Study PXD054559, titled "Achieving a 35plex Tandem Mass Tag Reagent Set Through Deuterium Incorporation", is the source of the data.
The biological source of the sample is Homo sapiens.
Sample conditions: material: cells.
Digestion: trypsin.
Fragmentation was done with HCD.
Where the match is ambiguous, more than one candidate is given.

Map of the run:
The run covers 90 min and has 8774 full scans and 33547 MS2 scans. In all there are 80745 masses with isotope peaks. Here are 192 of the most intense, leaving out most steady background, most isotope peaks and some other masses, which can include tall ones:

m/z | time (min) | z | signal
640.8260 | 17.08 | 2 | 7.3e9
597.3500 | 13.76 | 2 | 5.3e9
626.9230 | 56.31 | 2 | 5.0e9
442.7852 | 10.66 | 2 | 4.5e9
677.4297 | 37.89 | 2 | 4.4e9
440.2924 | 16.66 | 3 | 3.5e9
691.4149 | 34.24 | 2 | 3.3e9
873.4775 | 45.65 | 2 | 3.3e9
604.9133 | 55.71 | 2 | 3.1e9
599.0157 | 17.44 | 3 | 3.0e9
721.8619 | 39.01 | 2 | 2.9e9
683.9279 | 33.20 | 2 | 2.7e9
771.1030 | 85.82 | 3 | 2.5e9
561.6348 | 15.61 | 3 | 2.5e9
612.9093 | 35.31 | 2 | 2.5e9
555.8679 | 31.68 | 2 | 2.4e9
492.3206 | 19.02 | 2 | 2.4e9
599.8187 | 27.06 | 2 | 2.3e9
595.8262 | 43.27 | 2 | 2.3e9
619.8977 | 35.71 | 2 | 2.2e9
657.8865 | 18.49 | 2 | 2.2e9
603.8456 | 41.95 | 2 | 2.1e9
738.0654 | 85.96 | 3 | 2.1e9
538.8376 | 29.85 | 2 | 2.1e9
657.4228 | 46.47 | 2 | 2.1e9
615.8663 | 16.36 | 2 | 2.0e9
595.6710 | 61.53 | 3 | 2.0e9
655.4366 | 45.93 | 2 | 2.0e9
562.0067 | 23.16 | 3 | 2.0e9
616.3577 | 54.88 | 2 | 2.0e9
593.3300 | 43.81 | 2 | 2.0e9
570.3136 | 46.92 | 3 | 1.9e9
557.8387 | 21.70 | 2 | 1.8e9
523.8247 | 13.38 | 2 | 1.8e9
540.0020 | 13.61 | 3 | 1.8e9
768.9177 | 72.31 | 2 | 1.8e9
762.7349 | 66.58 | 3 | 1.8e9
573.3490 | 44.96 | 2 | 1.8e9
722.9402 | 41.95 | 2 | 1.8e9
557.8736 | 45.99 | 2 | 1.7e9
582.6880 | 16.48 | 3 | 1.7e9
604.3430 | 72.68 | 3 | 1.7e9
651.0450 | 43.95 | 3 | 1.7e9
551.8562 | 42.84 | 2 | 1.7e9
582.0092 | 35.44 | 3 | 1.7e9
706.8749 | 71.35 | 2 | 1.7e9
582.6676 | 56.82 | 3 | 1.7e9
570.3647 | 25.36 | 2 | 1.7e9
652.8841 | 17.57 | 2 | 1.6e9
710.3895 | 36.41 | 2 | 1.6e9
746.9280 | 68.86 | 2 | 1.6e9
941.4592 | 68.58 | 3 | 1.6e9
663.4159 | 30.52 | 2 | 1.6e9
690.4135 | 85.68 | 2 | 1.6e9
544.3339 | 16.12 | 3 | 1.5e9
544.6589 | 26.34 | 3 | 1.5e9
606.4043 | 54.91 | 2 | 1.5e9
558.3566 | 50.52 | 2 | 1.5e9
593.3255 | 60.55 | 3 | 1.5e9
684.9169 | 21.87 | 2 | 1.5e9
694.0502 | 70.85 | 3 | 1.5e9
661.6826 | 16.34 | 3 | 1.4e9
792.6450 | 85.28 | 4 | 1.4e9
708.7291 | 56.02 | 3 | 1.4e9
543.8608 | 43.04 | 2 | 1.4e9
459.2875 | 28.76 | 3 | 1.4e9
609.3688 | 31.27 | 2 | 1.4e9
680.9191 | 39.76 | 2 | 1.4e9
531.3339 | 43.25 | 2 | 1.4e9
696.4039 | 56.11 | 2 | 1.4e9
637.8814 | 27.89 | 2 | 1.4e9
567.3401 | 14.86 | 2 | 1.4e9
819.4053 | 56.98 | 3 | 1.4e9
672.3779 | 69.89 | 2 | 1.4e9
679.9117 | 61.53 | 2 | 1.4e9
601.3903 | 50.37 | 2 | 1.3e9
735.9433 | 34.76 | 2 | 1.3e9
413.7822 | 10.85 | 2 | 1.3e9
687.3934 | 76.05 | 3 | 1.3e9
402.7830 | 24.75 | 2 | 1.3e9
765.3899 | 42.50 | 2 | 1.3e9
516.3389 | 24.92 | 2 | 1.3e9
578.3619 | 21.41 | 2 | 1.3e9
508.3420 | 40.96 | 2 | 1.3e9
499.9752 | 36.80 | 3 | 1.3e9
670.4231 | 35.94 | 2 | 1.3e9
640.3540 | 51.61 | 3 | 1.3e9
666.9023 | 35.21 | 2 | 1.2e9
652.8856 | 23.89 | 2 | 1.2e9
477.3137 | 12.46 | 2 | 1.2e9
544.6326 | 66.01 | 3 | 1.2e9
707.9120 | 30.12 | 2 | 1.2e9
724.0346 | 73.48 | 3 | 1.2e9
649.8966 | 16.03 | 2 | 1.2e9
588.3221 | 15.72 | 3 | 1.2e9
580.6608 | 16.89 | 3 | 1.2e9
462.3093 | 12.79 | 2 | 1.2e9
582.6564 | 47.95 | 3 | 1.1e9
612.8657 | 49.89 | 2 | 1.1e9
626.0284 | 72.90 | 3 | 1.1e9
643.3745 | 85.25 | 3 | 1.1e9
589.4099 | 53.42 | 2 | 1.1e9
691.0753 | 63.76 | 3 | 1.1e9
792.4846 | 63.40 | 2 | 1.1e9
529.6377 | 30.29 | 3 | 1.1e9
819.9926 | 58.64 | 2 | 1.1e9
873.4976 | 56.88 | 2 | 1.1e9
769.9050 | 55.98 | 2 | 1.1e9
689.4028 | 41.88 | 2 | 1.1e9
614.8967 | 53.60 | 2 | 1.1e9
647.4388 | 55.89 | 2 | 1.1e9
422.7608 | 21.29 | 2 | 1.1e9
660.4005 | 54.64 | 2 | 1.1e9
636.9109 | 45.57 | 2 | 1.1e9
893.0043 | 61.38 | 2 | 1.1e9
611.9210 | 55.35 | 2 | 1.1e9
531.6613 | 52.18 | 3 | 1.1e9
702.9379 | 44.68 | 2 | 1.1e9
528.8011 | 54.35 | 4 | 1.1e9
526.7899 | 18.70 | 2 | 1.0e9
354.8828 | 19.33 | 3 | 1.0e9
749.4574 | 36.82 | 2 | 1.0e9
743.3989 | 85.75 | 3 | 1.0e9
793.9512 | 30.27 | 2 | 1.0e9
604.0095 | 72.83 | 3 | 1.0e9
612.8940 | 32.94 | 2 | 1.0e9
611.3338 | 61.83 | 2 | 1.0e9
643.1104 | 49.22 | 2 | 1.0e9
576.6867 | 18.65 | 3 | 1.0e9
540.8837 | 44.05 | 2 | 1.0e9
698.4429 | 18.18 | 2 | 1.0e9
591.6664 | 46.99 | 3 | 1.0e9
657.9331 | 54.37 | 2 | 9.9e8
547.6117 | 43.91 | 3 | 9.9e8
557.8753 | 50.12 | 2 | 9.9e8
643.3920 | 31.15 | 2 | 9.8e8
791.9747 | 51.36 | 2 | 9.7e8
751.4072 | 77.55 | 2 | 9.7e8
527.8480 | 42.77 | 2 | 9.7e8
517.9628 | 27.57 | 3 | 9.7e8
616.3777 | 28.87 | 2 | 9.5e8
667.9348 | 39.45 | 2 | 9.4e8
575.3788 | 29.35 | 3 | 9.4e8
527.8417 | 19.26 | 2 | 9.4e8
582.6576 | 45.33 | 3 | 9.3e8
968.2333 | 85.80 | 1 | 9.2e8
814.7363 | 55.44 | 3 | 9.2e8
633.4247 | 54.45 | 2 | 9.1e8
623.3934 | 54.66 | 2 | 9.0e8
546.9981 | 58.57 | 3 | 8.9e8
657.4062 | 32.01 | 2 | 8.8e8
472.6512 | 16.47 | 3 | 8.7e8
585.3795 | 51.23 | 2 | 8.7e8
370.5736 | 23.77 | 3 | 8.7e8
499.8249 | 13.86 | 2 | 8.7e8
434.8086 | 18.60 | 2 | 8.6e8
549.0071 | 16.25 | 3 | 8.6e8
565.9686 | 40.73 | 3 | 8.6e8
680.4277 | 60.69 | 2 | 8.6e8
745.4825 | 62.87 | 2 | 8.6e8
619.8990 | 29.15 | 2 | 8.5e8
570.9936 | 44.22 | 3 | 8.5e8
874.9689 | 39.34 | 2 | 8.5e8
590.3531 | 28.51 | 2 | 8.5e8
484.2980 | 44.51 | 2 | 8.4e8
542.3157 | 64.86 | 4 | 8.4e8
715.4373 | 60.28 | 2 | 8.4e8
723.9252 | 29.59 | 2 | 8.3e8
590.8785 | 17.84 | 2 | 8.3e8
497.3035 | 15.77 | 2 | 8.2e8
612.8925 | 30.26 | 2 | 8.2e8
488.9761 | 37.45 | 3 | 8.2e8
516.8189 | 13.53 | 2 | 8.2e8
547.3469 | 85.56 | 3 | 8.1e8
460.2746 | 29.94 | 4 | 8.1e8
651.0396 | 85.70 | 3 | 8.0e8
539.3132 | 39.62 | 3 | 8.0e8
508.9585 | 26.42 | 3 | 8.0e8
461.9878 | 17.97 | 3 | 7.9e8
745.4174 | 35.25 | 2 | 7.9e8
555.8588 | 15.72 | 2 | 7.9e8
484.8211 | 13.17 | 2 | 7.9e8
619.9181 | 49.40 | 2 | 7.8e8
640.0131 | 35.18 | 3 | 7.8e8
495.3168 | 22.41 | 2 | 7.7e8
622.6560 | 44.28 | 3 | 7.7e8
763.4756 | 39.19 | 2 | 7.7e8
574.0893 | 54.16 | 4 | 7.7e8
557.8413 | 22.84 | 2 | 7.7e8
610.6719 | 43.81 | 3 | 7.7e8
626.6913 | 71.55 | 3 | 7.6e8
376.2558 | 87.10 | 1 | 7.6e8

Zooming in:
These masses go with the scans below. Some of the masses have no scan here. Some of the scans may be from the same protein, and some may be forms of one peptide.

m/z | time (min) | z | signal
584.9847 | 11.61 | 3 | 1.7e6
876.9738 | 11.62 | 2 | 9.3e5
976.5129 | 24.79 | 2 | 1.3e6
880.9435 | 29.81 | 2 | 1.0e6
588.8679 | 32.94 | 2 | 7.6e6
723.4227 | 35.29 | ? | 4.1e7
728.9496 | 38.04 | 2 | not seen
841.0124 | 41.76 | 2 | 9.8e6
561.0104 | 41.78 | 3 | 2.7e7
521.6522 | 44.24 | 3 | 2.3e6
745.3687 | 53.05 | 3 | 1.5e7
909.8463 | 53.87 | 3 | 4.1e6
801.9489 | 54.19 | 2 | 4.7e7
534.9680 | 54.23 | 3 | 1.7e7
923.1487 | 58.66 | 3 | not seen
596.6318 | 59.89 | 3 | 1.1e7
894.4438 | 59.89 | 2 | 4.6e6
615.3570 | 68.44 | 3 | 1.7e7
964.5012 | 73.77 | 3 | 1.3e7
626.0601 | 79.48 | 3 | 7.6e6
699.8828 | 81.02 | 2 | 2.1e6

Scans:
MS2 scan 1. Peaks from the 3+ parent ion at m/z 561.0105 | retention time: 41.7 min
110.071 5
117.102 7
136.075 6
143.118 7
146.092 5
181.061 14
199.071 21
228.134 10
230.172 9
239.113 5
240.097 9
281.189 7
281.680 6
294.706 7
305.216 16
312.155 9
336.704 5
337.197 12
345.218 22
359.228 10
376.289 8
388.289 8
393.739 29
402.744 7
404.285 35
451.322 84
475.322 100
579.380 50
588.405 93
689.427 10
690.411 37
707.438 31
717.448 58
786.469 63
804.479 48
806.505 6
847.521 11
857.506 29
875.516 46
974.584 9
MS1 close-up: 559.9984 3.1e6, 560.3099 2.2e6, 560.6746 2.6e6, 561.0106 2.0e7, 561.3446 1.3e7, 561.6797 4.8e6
Peptide call: [TMTpro]-VAIESAVQQK[TMTpro] [confident]
Source protein: AT-rich interactive domain-containing protein 2 (ARID2, Q68CP9)
Labelled peaks:
| m/z | ion |
|---|---|
| 228.134 | int VQ |
| 281.680 | y2-NH3++ |
| 305.216 | tag ion |
| 376.289 | a1+ |
| 404.285 | b1+ |
| 451.322 | y1+ |
| 475.322 | b2+ |
| 579.380 | y2+ |
| 588.405 | b3+ |
| 689.427 | y3-H2O+ |
| 690.411 | y3-NH3+ |
| 707.438 | y3+ |
| 717.448 | b4+ |
| 786.469 | b5-H2O+ |
| 804.479 | b5+ |
| 806.505 | y4+ |
| 847.521 | a6+ |
| 857.506 | b6-H2O+ |
| 875.516 | b6+ |
| 974.584 | b7+ |

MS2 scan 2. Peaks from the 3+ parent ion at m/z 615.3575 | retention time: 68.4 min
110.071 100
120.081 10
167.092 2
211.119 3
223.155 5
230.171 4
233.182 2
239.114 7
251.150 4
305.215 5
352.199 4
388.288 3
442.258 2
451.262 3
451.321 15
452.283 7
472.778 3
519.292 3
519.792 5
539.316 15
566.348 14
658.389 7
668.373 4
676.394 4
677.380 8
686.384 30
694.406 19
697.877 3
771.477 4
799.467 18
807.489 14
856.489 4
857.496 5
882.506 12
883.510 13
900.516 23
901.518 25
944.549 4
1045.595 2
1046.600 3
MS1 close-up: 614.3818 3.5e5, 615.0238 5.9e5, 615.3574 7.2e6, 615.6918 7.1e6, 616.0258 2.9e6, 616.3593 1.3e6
Peptide call: [TMTpro]-FSFITHLQDK[TMTpro] [confident]
Source protein: AT-rich interactive domain-containing protein 2 (ARID2, Q68CP9)
Labelled peaks:
| m/z | ion |
|---|---|
| 110.071 | immonium H |
| 120.081 | immonium F |
| 211.119 | int TH-CO |
| 223.155 | int HL-CO |
| 239.114 | int TH |
| 251.150 | int HL |
| 305.215 | tag ion |
| 352.199 | int ITH |
| 451.321 | y1+ |
| 452.283 | b1+ |
| 472.778 | y5++ |
| 519.292 | b6++ |
| 539.316 | b2+ |
| 566.348 | y2+ |
| 658.389 | a3+ |
| 668.373 | b3-H2O+ |
| 676.394 | y3-H2O+ |
| 677.380 | y3-NH3+ |
| 686.384 | b3+ |
| 694.406 | y3+ |
| 771.477 | a4+ |
| 799.467 | b4+ |
| 807.489 | y4+ |
| 882.506 | b5-H2O+ |
| 883.510 | b5-H2O+ M+1 |
| 900.516 | b5+ |
| 901.518 | b5+ M+1 |
| 944.549 | y5+ |
| 1045.595 | y6+ |

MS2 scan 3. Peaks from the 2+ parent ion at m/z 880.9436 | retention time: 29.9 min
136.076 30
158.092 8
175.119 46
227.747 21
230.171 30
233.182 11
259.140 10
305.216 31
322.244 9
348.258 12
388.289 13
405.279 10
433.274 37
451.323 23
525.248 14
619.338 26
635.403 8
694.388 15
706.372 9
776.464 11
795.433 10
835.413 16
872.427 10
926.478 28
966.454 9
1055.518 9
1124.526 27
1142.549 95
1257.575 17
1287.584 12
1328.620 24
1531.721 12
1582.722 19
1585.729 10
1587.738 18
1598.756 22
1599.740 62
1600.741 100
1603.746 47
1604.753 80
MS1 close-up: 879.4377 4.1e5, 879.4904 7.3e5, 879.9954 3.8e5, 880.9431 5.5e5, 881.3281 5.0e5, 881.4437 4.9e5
Peptide call: [TMTpro]-QADSEMTGYVVTR [confident]
Source protein: Mitogen-activated protein kinase 12 (MAPK12, P53778)
Labelled peaks:
| m/z | ion |
|---|---|
| 136.076 | immonium Y |
| 158.092 | y1-NH3+ |
| 175.119 | y1+ |
| 259.140 | y2-NH3+ |
| 305.216 | tag ion |
| 405.279 | a1+ |
| 433.274 | b1+ |
| 619.338 | b3+ |
| 694.388 | y6+ |
| 706.372 | b4+ |
| 795.433 | y7+ |
| 835.413 | b5+ |
| 872.427 | precursor-NH3++ |
| 926.478 | y8+ |
| 966.454 | b6+ |
| 1055.518 | y9+ |
| 1124.526 | b8+ |
| 1142.549 | y10+ |
| 1257.575 | y11+ |
| 1287.584 | b9+ |
| 1328.620 | y12+ |

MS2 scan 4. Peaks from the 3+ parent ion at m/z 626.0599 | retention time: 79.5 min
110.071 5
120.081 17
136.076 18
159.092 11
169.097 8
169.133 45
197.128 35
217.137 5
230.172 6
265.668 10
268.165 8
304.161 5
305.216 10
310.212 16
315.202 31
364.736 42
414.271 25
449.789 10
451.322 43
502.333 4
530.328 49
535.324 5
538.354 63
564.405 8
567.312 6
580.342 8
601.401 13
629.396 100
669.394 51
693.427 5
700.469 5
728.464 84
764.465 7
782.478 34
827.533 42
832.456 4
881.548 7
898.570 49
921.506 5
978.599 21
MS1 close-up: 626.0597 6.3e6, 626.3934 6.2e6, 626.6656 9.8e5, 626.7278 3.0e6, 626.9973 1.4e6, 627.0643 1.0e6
Peptide call: unassigned

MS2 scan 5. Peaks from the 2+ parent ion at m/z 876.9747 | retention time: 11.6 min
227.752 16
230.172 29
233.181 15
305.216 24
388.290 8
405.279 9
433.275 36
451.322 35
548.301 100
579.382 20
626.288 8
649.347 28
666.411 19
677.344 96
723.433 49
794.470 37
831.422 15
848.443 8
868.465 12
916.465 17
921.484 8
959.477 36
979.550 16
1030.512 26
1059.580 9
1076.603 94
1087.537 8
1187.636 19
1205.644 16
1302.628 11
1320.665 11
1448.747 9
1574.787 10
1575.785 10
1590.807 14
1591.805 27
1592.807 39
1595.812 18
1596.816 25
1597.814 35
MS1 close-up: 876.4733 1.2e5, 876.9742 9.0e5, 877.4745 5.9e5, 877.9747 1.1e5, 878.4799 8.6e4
Peptide call: [TMTpro]-QDEPGQAGSQK[TMTpro] [confident]
Source protein: AT-rich interactive domain-containing protein 2 (ARID2, Q68CP9)
Labelled peaks:
| m/z | ion |
|---|---|
| 305.216 | tag ion |
| 405.279 | a1+ |
| 433.275 | b1+ |
| 451.322 | y1+ |
| 548.301 | b2+ |
| 579.382 | y2+ |
| 649.347 | a3+ |
| 666.411 | y3+ |
| 677.344 | b3+ |
| 723.433 | y4+ |
| 794.470 | y5+ |
| 831.422 | b5+ |
| 868.465 | precursor-NH3++ |
| 959.477 | b6+ |
| 979.550 | y7+ |
| 1030.512 | b7+ |
| 1059.580 | y8-NH3+ |
| 1076.603 | y8+ |
| 1087.537 | b8+ |
| 1187.636 | y9-H2O+ |
| 1205.644 | y9+ |
| 1302.628 | b10+ |
| 1320.665 | y10+ |

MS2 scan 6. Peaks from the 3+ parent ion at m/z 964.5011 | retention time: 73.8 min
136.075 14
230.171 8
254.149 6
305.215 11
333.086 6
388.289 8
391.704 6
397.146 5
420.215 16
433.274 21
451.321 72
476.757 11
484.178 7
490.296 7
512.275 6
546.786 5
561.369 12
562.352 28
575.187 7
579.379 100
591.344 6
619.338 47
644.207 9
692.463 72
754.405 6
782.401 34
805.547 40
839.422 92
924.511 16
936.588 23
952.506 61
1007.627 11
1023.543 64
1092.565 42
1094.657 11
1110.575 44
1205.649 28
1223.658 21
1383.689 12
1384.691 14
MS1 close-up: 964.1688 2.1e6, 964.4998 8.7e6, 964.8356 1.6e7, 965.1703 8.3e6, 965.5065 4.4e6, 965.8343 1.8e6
Peptide call: [TMTpro]-QGEYGLASIC[Carbamidomethyl]N[Deamidated]GGGGASAMLIQK[TMTpro] [leaning]
Source protein: Acetyl-CoA acetyltransferase, mitochondrial (ACAT1, P24752), if the peptide is right
Labelled peaks:
| m/z | ion |
|---|---|
| 136.075 | immonium Y |
| 305.215 | tag ion |
| 333.086 | int C[Carbamidomethyl]N[Deamidated]G |
| 433.274 | b1+ |
| 451.321 | y1+ |
| 490.296 | b2+ |
| 561.369 | y2-H2O+ |
| 562.352 | y2-NH3+ |
| 579.379 | y2+ |
| 591.344 | a3+ |
| 619.338 | b3+ |
| 692.463 | y3+ |
| 754.405 | a4+ |
| 782.401 | b4+ |
| 805.547 | y4+ |
| 839.422 | b5+ |
| 924.511 | a6+ |
| 936.588 | y5+ |
| 952.506 | b6+ |
| 1007.627 | y6+ |
| 1023.543 | b7+ |
| 1092.565 | b8-H2O+ |
| 1094.657 | y7+ |
| 1110.575 | b8+ |
| 1205.649 | b9-H2O+ |
| 1223.658 | b9+ |
| 1383.689 | b10+ |
| 1384.691 | b10+ M+1 |

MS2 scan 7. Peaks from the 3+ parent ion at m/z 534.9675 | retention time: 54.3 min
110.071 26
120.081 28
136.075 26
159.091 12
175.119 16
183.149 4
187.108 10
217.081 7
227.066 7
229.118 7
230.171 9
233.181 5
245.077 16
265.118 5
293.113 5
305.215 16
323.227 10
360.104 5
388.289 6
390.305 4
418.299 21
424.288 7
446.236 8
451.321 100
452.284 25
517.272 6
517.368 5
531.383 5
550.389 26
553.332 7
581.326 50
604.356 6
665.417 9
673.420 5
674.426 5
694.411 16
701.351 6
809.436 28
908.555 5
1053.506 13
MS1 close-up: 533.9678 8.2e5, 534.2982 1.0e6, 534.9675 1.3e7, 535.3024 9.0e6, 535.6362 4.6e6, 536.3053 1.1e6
Peptide call: [TMTpro]-FELDEDVK[TMTpro] [confident]
Source protein: Ubiquitin carboxyl-terminal hydrolase 5 (USP5, P45974)
Labelled peaks:
| m/z | ion |
|---|---|
| 120.081 | immonium F |
| 217.081 | int DE-CO |
| 227.066 | int DE-H2O |
| 229.118 | int LD |
| 245.077 | int DE |
| 305.215 | tag ion |
| 360.104 | int DED |
| 424.288 | a1+ |
| 451.321 | y1+ |
| 452.284 | b1+ |
| 550.389 | y2+ |
| 553.332 | a2+ |
| 581.326 | b2+ |
| 665.417 | y3+ |
| 694.411 | b3+ |
| 809.436 | b4+ |
| 1053.506 | b6+ |

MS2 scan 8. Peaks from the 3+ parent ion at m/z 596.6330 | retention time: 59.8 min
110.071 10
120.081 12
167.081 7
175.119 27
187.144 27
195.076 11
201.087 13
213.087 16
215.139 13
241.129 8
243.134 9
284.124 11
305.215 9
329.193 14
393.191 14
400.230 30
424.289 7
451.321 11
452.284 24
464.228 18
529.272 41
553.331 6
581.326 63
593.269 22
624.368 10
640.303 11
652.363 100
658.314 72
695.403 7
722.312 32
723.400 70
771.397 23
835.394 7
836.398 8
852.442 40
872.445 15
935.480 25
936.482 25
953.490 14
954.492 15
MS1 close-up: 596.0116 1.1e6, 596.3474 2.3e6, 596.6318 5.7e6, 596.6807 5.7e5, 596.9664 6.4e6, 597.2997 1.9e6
Peptide call: [TMTpro]-FEAAETLEEAAM[Oxidation]R [confident]
Source protein: Kinesin light chain 1 (KLC1, Q07866)
Labelled peaks:
| m/z | ion |
|---|---|
| 120.081 | immonium F |
| 175.119 | y1+ |
| 187.144 | int TL-CO |
| 201.087 | int EA |
| 215.139 | int TL |
| 243.134 | int LE |
| 305.215 | tag ion |
| 329.193 | y3-CH4SO+ |
| 393.191 | y3+ |
| 400.230 | y4-CH4SO+ |
| 424.289 | a1+ |
| 452.284 | b1+ |
| 464.228 | y4+ |
| 529.272 | y5-CH4SO+ |
| 553.331 | a2+ |
| 581.326 | b2+ |
| 593.269 | y5+ |
| 624.368 | a3+ |
| 652.363 | b3+ |
| 658.314 | y6-CH4SO+ |
| 695.403 | a4+ |
| 722.312 | y6+ |
| 723.400 | b4+ |
| 771.397 | y7-CH4SO+ |
| 835.394 | y7+ |
| 852.442 | b5+ |
| 872.445 | y8-CH4SO+ |
| 935.480 | b6-H2O+ |
| 936.482 | b6-H2O+ M+1 |
| 953.490 | b6+ |
| 954.492 | b6+ M+1 |

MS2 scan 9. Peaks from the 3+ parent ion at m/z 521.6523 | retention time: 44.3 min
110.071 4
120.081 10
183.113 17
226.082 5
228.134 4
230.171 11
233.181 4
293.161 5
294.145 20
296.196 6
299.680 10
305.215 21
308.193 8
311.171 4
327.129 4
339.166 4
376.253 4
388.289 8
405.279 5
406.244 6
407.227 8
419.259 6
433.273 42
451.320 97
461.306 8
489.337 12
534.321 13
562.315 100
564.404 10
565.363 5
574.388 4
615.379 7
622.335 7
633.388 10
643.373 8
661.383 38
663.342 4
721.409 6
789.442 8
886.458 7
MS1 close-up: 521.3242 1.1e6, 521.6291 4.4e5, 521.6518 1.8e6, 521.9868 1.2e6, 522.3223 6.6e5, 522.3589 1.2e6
Peptide call: [TMTpro]-QEVQN[Ammonia-loss]LIK[TMTpro] [leaning]
Source protein: Dihydropyrimidinase-related protein 3 (DPYSL3, Q14195), if the peptide is right
Labelled peaks:
| m/z | ion |
|---|---|
| 226.082 | int QN[Ammonia-loss] |
| 228.134 | int VQ |
| 305.215 | tag ion |
| 339.166 | int QN[Ammonia-loss]L |
| 405.279 | a1+ |
| 433.273 | b1+ |
| 451.320 | y1+ |
| 534.321 | a2+ |
| 562.315 | b2+ |
| 564.404 | y2+ |
| 633.388 | a3+ |
| 643.373 | b3-H2O+ |
| 661.383 | b3+ |
| 789.442 | b4+ |
| 886.458 | b5+ |

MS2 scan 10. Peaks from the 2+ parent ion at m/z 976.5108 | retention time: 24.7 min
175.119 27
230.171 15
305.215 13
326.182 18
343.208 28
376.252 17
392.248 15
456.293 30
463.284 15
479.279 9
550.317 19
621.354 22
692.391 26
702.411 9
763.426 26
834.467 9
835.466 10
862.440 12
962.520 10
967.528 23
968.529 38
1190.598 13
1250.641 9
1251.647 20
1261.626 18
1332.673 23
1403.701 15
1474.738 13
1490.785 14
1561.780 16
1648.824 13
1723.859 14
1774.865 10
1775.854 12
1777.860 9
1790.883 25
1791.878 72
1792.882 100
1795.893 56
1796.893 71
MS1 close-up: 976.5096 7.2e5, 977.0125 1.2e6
Peptide call: [TMTpro]-SSAAAAAQQGGYEIPAR [confident]
Source protein: Kinesin light chain 1 (KLC1, Q07866)
Labelled peaks:
| m/z | ion |
|---|---|
| 175.119 | y1+ |
| 305.215 | tag ion |
| 326.182 | y3-NH3+ |
| 343.208 | y3+ |
| 392.248 | b1+ |
| 456.293 | y4+ |
| 479.279 | b2+ |
| 550.317 | b3+ |
| 621.354 | b4+ |
| 692.391 | b5+ |
| 763.426 | b6+ |
| 834.467 | b7+ |
| 862.440 | y8+ |
| 962.520 | b8+ |

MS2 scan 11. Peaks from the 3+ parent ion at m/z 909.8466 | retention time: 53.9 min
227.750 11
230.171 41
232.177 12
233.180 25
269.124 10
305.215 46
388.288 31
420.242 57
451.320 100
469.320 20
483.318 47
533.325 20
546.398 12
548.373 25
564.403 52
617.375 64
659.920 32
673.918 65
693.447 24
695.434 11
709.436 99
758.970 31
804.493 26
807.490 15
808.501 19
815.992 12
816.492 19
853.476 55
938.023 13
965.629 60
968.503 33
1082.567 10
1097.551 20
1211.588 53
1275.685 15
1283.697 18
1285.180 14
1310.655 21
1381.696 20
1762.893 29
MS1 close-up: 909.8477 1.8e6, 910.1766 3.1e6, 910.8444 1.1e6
Peptide call: [TMTpro]-DLK[TMTpro]PGNLAVNEDC[Carbamidomethyl]ELK[TMTpro] [confident]
Source protein: Mitogen-activated protein kinase 12 (MAPK12, P53778) (or a close relative)
Labelled peaks:
| m/z | ion |
|---|---|
| 269.124 | int PGN |
| 305.215 | tag ion |
| 420.242 | b1+ |
| 451.320 | y1+ |
| 483.318 | b3++ |
| 533.325 | b2+ |
| 564.403 | y2+ |
| 617.375 | b6++ |
| 673.918 | b7++ |
| 693.447 | y3+ |
| 709.436 | b8++ |
| 758.970 | b9++ |
| 815.992 | b10++ |
| 816.492 | b10++ M+1 |
| 853.476 | y4+ |
| 938.023 | b12++ |
| 965.629 | b3+ |
| 968.503 | y5+ |
| 1082.567 | b14++ |
| 1097.551 | y6+ |
| 1211.588 | y7+ |
| 1310.655 | y8+ |
| 1381.696 | y9+ |
| 1762.893 | y13+ |

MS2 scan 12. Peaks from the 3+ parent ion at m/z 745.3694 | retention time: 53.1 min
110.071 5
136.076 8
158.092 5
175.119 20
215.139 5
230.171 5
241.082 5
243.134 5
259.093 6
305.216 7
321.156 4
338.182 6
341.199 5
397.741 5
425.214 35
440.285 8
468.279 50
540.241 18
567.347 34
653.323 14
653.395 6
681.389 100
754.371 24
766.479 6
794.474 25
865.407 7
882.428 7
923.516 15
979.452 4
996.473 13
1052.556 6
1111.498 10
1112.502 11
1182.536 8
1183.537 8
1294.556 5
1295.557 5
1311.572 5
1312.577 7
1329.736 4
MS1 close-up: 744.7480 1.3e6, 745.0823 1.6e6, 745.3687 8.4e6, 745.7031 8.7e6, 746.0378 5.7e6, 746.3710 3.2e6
Peptide call: [TMTpro]-YVNLEEADNQTLDSYR [confident]
Source protein: Dual specificity protein kinase TTK (TTK, P33981)
Labelled peaks:
| m/z | ion |
|---|---|
| 136.076 | immonium Y |
| 158.092 | y1-NH3+ |
| 175.119 | y1+ |
| 215.139 | int TL |
| 241.082 | int EE-H2O |
| 243.134 | int LE |
| 259.093 | int EE |
| 305.216 | tag ion |
| 321.156 | y2-NH3+ |
| 338.182 | y2+ |
| 425.214 | y3+ |
| 440.285 | a1+ |
| 468.279 | b1+ |
| 540.241 | y4+ |
| 567.347 | b2+ |
| 653.323 | y5+ |
| 653.395 | a3+ |
| 681.389 | b3+ |
| 754.371 | y6+ |
| 766.479 | a4+ |
| 794.474 | b4+ |
| 865.407 | y7-NH3+ |
| 882.428 | y7+ |
| 923.516 | b5+ |
| 979.452 | y8-NH3+ |
| 996.473 | y8+ |
| 1052.556 | b6+ |
| 1111.498 | y9+ |
| 1112.502 | y9+ M+1 |
| 1182.536 | y10+ |
| 1183.537 | y10+ M+1 |
| 1294.556 | y11-NH3+ |
| 1295.557 | y11-NH3+ M+1 |
| 1311.572 | y11+ |
| 1312.577 | y11+ M+1 |

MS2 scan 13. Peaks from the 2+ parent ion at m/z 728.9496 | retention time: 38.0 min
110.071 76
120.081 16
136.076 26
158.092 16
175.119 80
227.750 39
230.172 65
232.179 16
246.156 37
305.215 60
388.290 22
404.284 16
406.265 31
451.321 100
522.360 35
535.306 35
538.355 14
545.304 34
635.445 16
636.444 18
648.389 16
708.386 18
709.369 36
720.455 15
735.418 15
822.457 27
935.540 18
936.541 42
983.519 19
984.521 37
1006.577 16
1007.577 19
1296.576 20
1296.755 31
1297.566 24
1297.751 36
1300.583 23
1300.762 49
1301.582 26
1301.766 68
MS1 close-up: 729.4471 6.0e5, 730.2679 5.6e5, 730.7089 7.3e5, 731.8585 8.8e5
Peptide call: [TMTpro]-TESSLLAK[TMTpro] [confident]
Source protein: Dual specificity protein kinase TTK (TTK, P33981)
Labelled peaks:
| m/z | ion |
|---|---|
| 305.215 | tag ion |
| 406.265 | b1+ |
| 451.321 | y1+ |
| 522.360 | y2+ |
| 535.306 | b2+ |
| 635.445 | y3+ |
| 709.369 | b4+ |
| 822.457 | b5+ |
| 935.540 | b6+ |
| 1006.577 | b7+ |
| 1007.577 | b7+ M+1 |

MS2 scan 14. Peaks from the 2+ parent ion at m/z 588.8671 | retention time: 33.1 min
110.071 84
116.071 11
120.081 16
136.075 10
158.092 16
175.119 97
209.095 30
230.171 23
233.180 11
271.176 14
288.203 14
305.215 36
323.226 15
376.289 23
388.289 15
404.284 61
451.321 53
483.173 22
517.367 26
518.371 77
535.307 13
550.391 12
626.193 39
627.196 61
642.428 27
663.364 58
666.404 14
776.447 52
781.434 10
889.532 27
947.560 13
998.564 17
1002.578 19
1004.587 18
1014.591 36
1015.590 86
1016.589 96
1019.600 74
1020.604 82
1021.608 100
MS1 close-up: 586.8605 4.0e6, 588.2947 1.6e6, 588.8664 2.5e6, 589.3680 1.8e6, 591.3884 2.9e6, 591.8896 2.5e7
Peptide call: [TMTpro]-TEQLIIR [confident]
Source protein: NPC intracellular cholesterol transporter 1 (NPC1, O15118)
Labelled peaks:
| m/z | ion |
|---|---|
| 158.092 | y1-NH3+ |
| 175.119 | y1+ |
| 271.176 | y2-NH3+ |
| 288.203 | y2+ |
| 305.215 | tag ion |
| 535.307 | b2+ |
| 642.428 | y5+ |
| 663.364 | b3+ |
| 776.447 | b4+ |
| 889.532 | b5+ |

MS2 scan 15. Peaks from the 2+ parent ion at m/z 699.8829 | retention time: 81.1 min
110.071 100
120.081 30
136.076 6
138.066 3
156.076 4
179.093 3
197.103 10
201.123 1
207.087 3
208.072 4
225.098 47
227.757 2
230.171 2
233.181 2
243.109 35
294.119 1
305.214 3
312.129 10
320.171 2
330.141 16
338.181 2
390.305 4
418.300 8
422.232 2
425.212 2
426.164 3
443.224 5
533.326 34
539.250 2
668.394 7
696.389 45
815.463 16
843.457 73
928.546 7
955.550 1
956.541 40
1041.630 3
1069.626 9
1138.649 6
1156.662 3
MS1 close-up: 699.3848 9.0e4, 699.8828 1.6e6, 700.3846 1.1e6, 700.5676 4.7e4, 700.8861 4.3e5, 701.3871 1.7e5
Peptide call: [TMTpro]-LDYFLLSHS [confident]
Source protein: DNA repair nuclease/redox regulator APEX1 (APEX1, P27695)
Labelled peaks:
| m/z | ion |
|---|---|
| 110.071 | immonium H |
| 120.081 | immonium F |
| 136.076 | immonium Y |
| 201.123 | int LS |
| 225.098 | y2-H2O+ |
| 243.109 | y2+ |
| 305.214 | tag ion |
| 312.129 | y3-H2O+ |
| 320.171 | int LSH-H2O |
| 330.141 | y3+ |
| 338.181 | int LSH |
| 390.305 | a1+ |
| 418.300 | b1+ |
| 425.212 | y4-H2O+ |
| 426.164 | int DYF |
| 443.224 | y4+ |
| 533.326 | b2+ |
| 539.250 | int DYFL |
| 668.394 | a3+ |
| 696.389 | b3+ |
| 815.463 | a4+ |
| 843.457 | b4+ |
| 928.546 | a5+ |
| 956.541 | b5+ |
| 1041.630 | a6+ |
| 1069.626 | b6+ |
| 1138.649 | b7-H2O+ |
| 1156.662 | b7+ |

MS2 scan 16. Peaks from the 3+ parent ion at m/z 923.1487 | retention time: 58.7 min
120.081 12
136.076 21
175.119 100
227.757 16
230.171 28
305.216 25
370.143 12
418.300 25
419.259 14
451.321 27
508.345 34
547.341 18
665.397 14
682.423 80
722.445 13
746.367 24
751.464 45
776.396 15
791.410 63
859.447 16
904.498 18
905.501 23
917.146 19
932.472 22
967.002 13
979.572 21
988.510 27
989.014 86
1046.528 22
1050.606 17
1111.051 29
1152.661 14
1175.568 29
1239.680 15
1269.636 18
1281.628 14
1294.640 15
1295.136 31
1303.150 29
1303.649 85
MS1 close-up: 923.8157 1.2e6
Peptide call: [TMTpro]-LEEDISSSMTN[Deamidated]STAASRPPVTLR [tentative]; else [TMTpro]-LEEDISSSMTNSTAASRPPVTLR via the M+1 peak [doubtful]
Deamidation and a 13C precursor both add about 1 Da.
Source protein: Poly(rC)-binding protein 2 (PCBP2, Q15366), if the peptide is right
Labelled peaks (best match):
| m/z | ion |
|---|---|
| 175.119 | y1+ |
| 305.216 | tag ion |
| 418.300 | b1+ |
| 547.341 | b2+ |
| 665.397 | y6-NH3+ |
| 682.423 | y6+ |
| 791.410 | b4+ |
| 904.498 | b5+ |
| 917.146 | precursor-H2O+++ |
| 932.472 | y18++ |
| 979.572 | y9-NH3+ |
| 989.014 | y19++ |
| 1046.528 | y20++ |
| 1050.606 | y10-NH3+ |
| 1111.051 | y21++ |
| 1175.568 | y22++ |

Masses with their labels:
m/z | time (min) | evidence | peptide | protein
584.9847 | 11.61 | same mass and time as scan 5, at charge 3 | [TMTpro]-QDEPGQAGSQK[TMTpro] | ARID2
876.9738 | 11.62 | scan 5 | [TMTpro]-QDEPGQAGSQK[TMTpro] | ARID2
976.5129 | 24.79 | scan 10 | [TMTpro]-SSAAAAAQQGGYEIPAR | KLC1
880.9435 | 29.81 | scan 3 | [TMTpro]-QADSEMTGYVVTR | MAPK12
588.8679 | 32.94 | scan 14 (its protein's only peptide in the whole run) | [TMTpro]-TEQLIIR | NPC1 (rests on one peptide)
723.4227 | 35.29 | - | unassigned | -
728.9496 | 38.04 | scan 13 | [TMTpro]-TESSLLAK[TMTpro] | TTK
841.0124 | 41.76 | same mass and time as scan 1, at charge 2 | [TMTpro]-VAIESAVQQK[TMTpro] | ARID2
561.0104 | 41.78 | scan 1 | [TMTpro]-VAIESAVQQK[TMTpro] | ARID2
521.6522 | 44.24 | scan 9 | [TMTpro]-QEVQN[Ammonia-loss]LIK[TMTpro] (uncertain) | DPYSL3, if the peptide is right
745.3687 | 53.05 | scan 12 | [TMTpro]-YVNLEEADNQTLDSYR | TTK
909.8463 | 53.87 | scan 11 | [TMTpro]-DLK[TMTpro]PGNLAVNEDC[Carbamidomethyl]ELK[TMTpro] | MAPK12 (or a close relative)
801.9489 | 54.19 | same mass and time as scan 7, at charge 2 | [TMTpro]-FELDEDVK[TMTpro] | USP5
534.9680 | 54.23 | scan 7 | [TMTpro]-FELDEDVK[TMTpro] | USP5
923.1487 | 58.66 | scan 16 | [TMTpro]-LEEDISSSMTN[Deamidated]STAASRPPVTLR (uncertain) | PCBP2, if the peptide is right
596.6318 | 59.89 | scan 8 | [TMTpro]-FEAAETLEEAAM[Oxidation]R | KLC1
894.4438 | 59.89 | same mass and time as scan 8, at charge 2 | [TMTpro]-FEAAETLEEAAM[Oxidation]R | KLC1
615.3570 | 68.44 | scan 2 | [TMTpro]-FSFITHLQDK[TMTpro] | ARID2
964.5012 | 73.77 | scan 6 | [TMTpro]-QGEYGLASIC[Carbamidomethyl]N[Deamidated]GGGGASAMLIQK[TMTpro] (uncertain) | ACAT1, if the peptide is right
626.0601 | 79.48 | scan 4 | unassigned | -
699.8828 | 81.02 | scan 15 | [TMTpro]-LDYFLLSHS | APEX1

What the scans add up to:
- Scans 1, 2 and 5: 3 peptides of AT-rich interactive domain-containing protein 2 (ARID2, Q68CP9). These scans cover residues 1568-1577, 1680-1689 and 1702-1712 of its 1835 residues.
- Scans 3 and 11: 2 peptides of Mitogen-activated protein kinase 12 (MAPK12, P53778). These scans cover residues 153-168 and 177-189 of its 367 residues. 1 of the peptides could also come from a close relative.
- Scans 8 and 10: 2 peptides of Kinesin light chain 1 (KLC1, Q07866). These scans cover residues 196-212 and 480-492 of its 573 residues.
- Scans 12 and 13: 2 peptides of Dual specificity protein kinase TTK (TTK, P33981). These scans cover residues 360-367 and 554-569 of its 857 residues.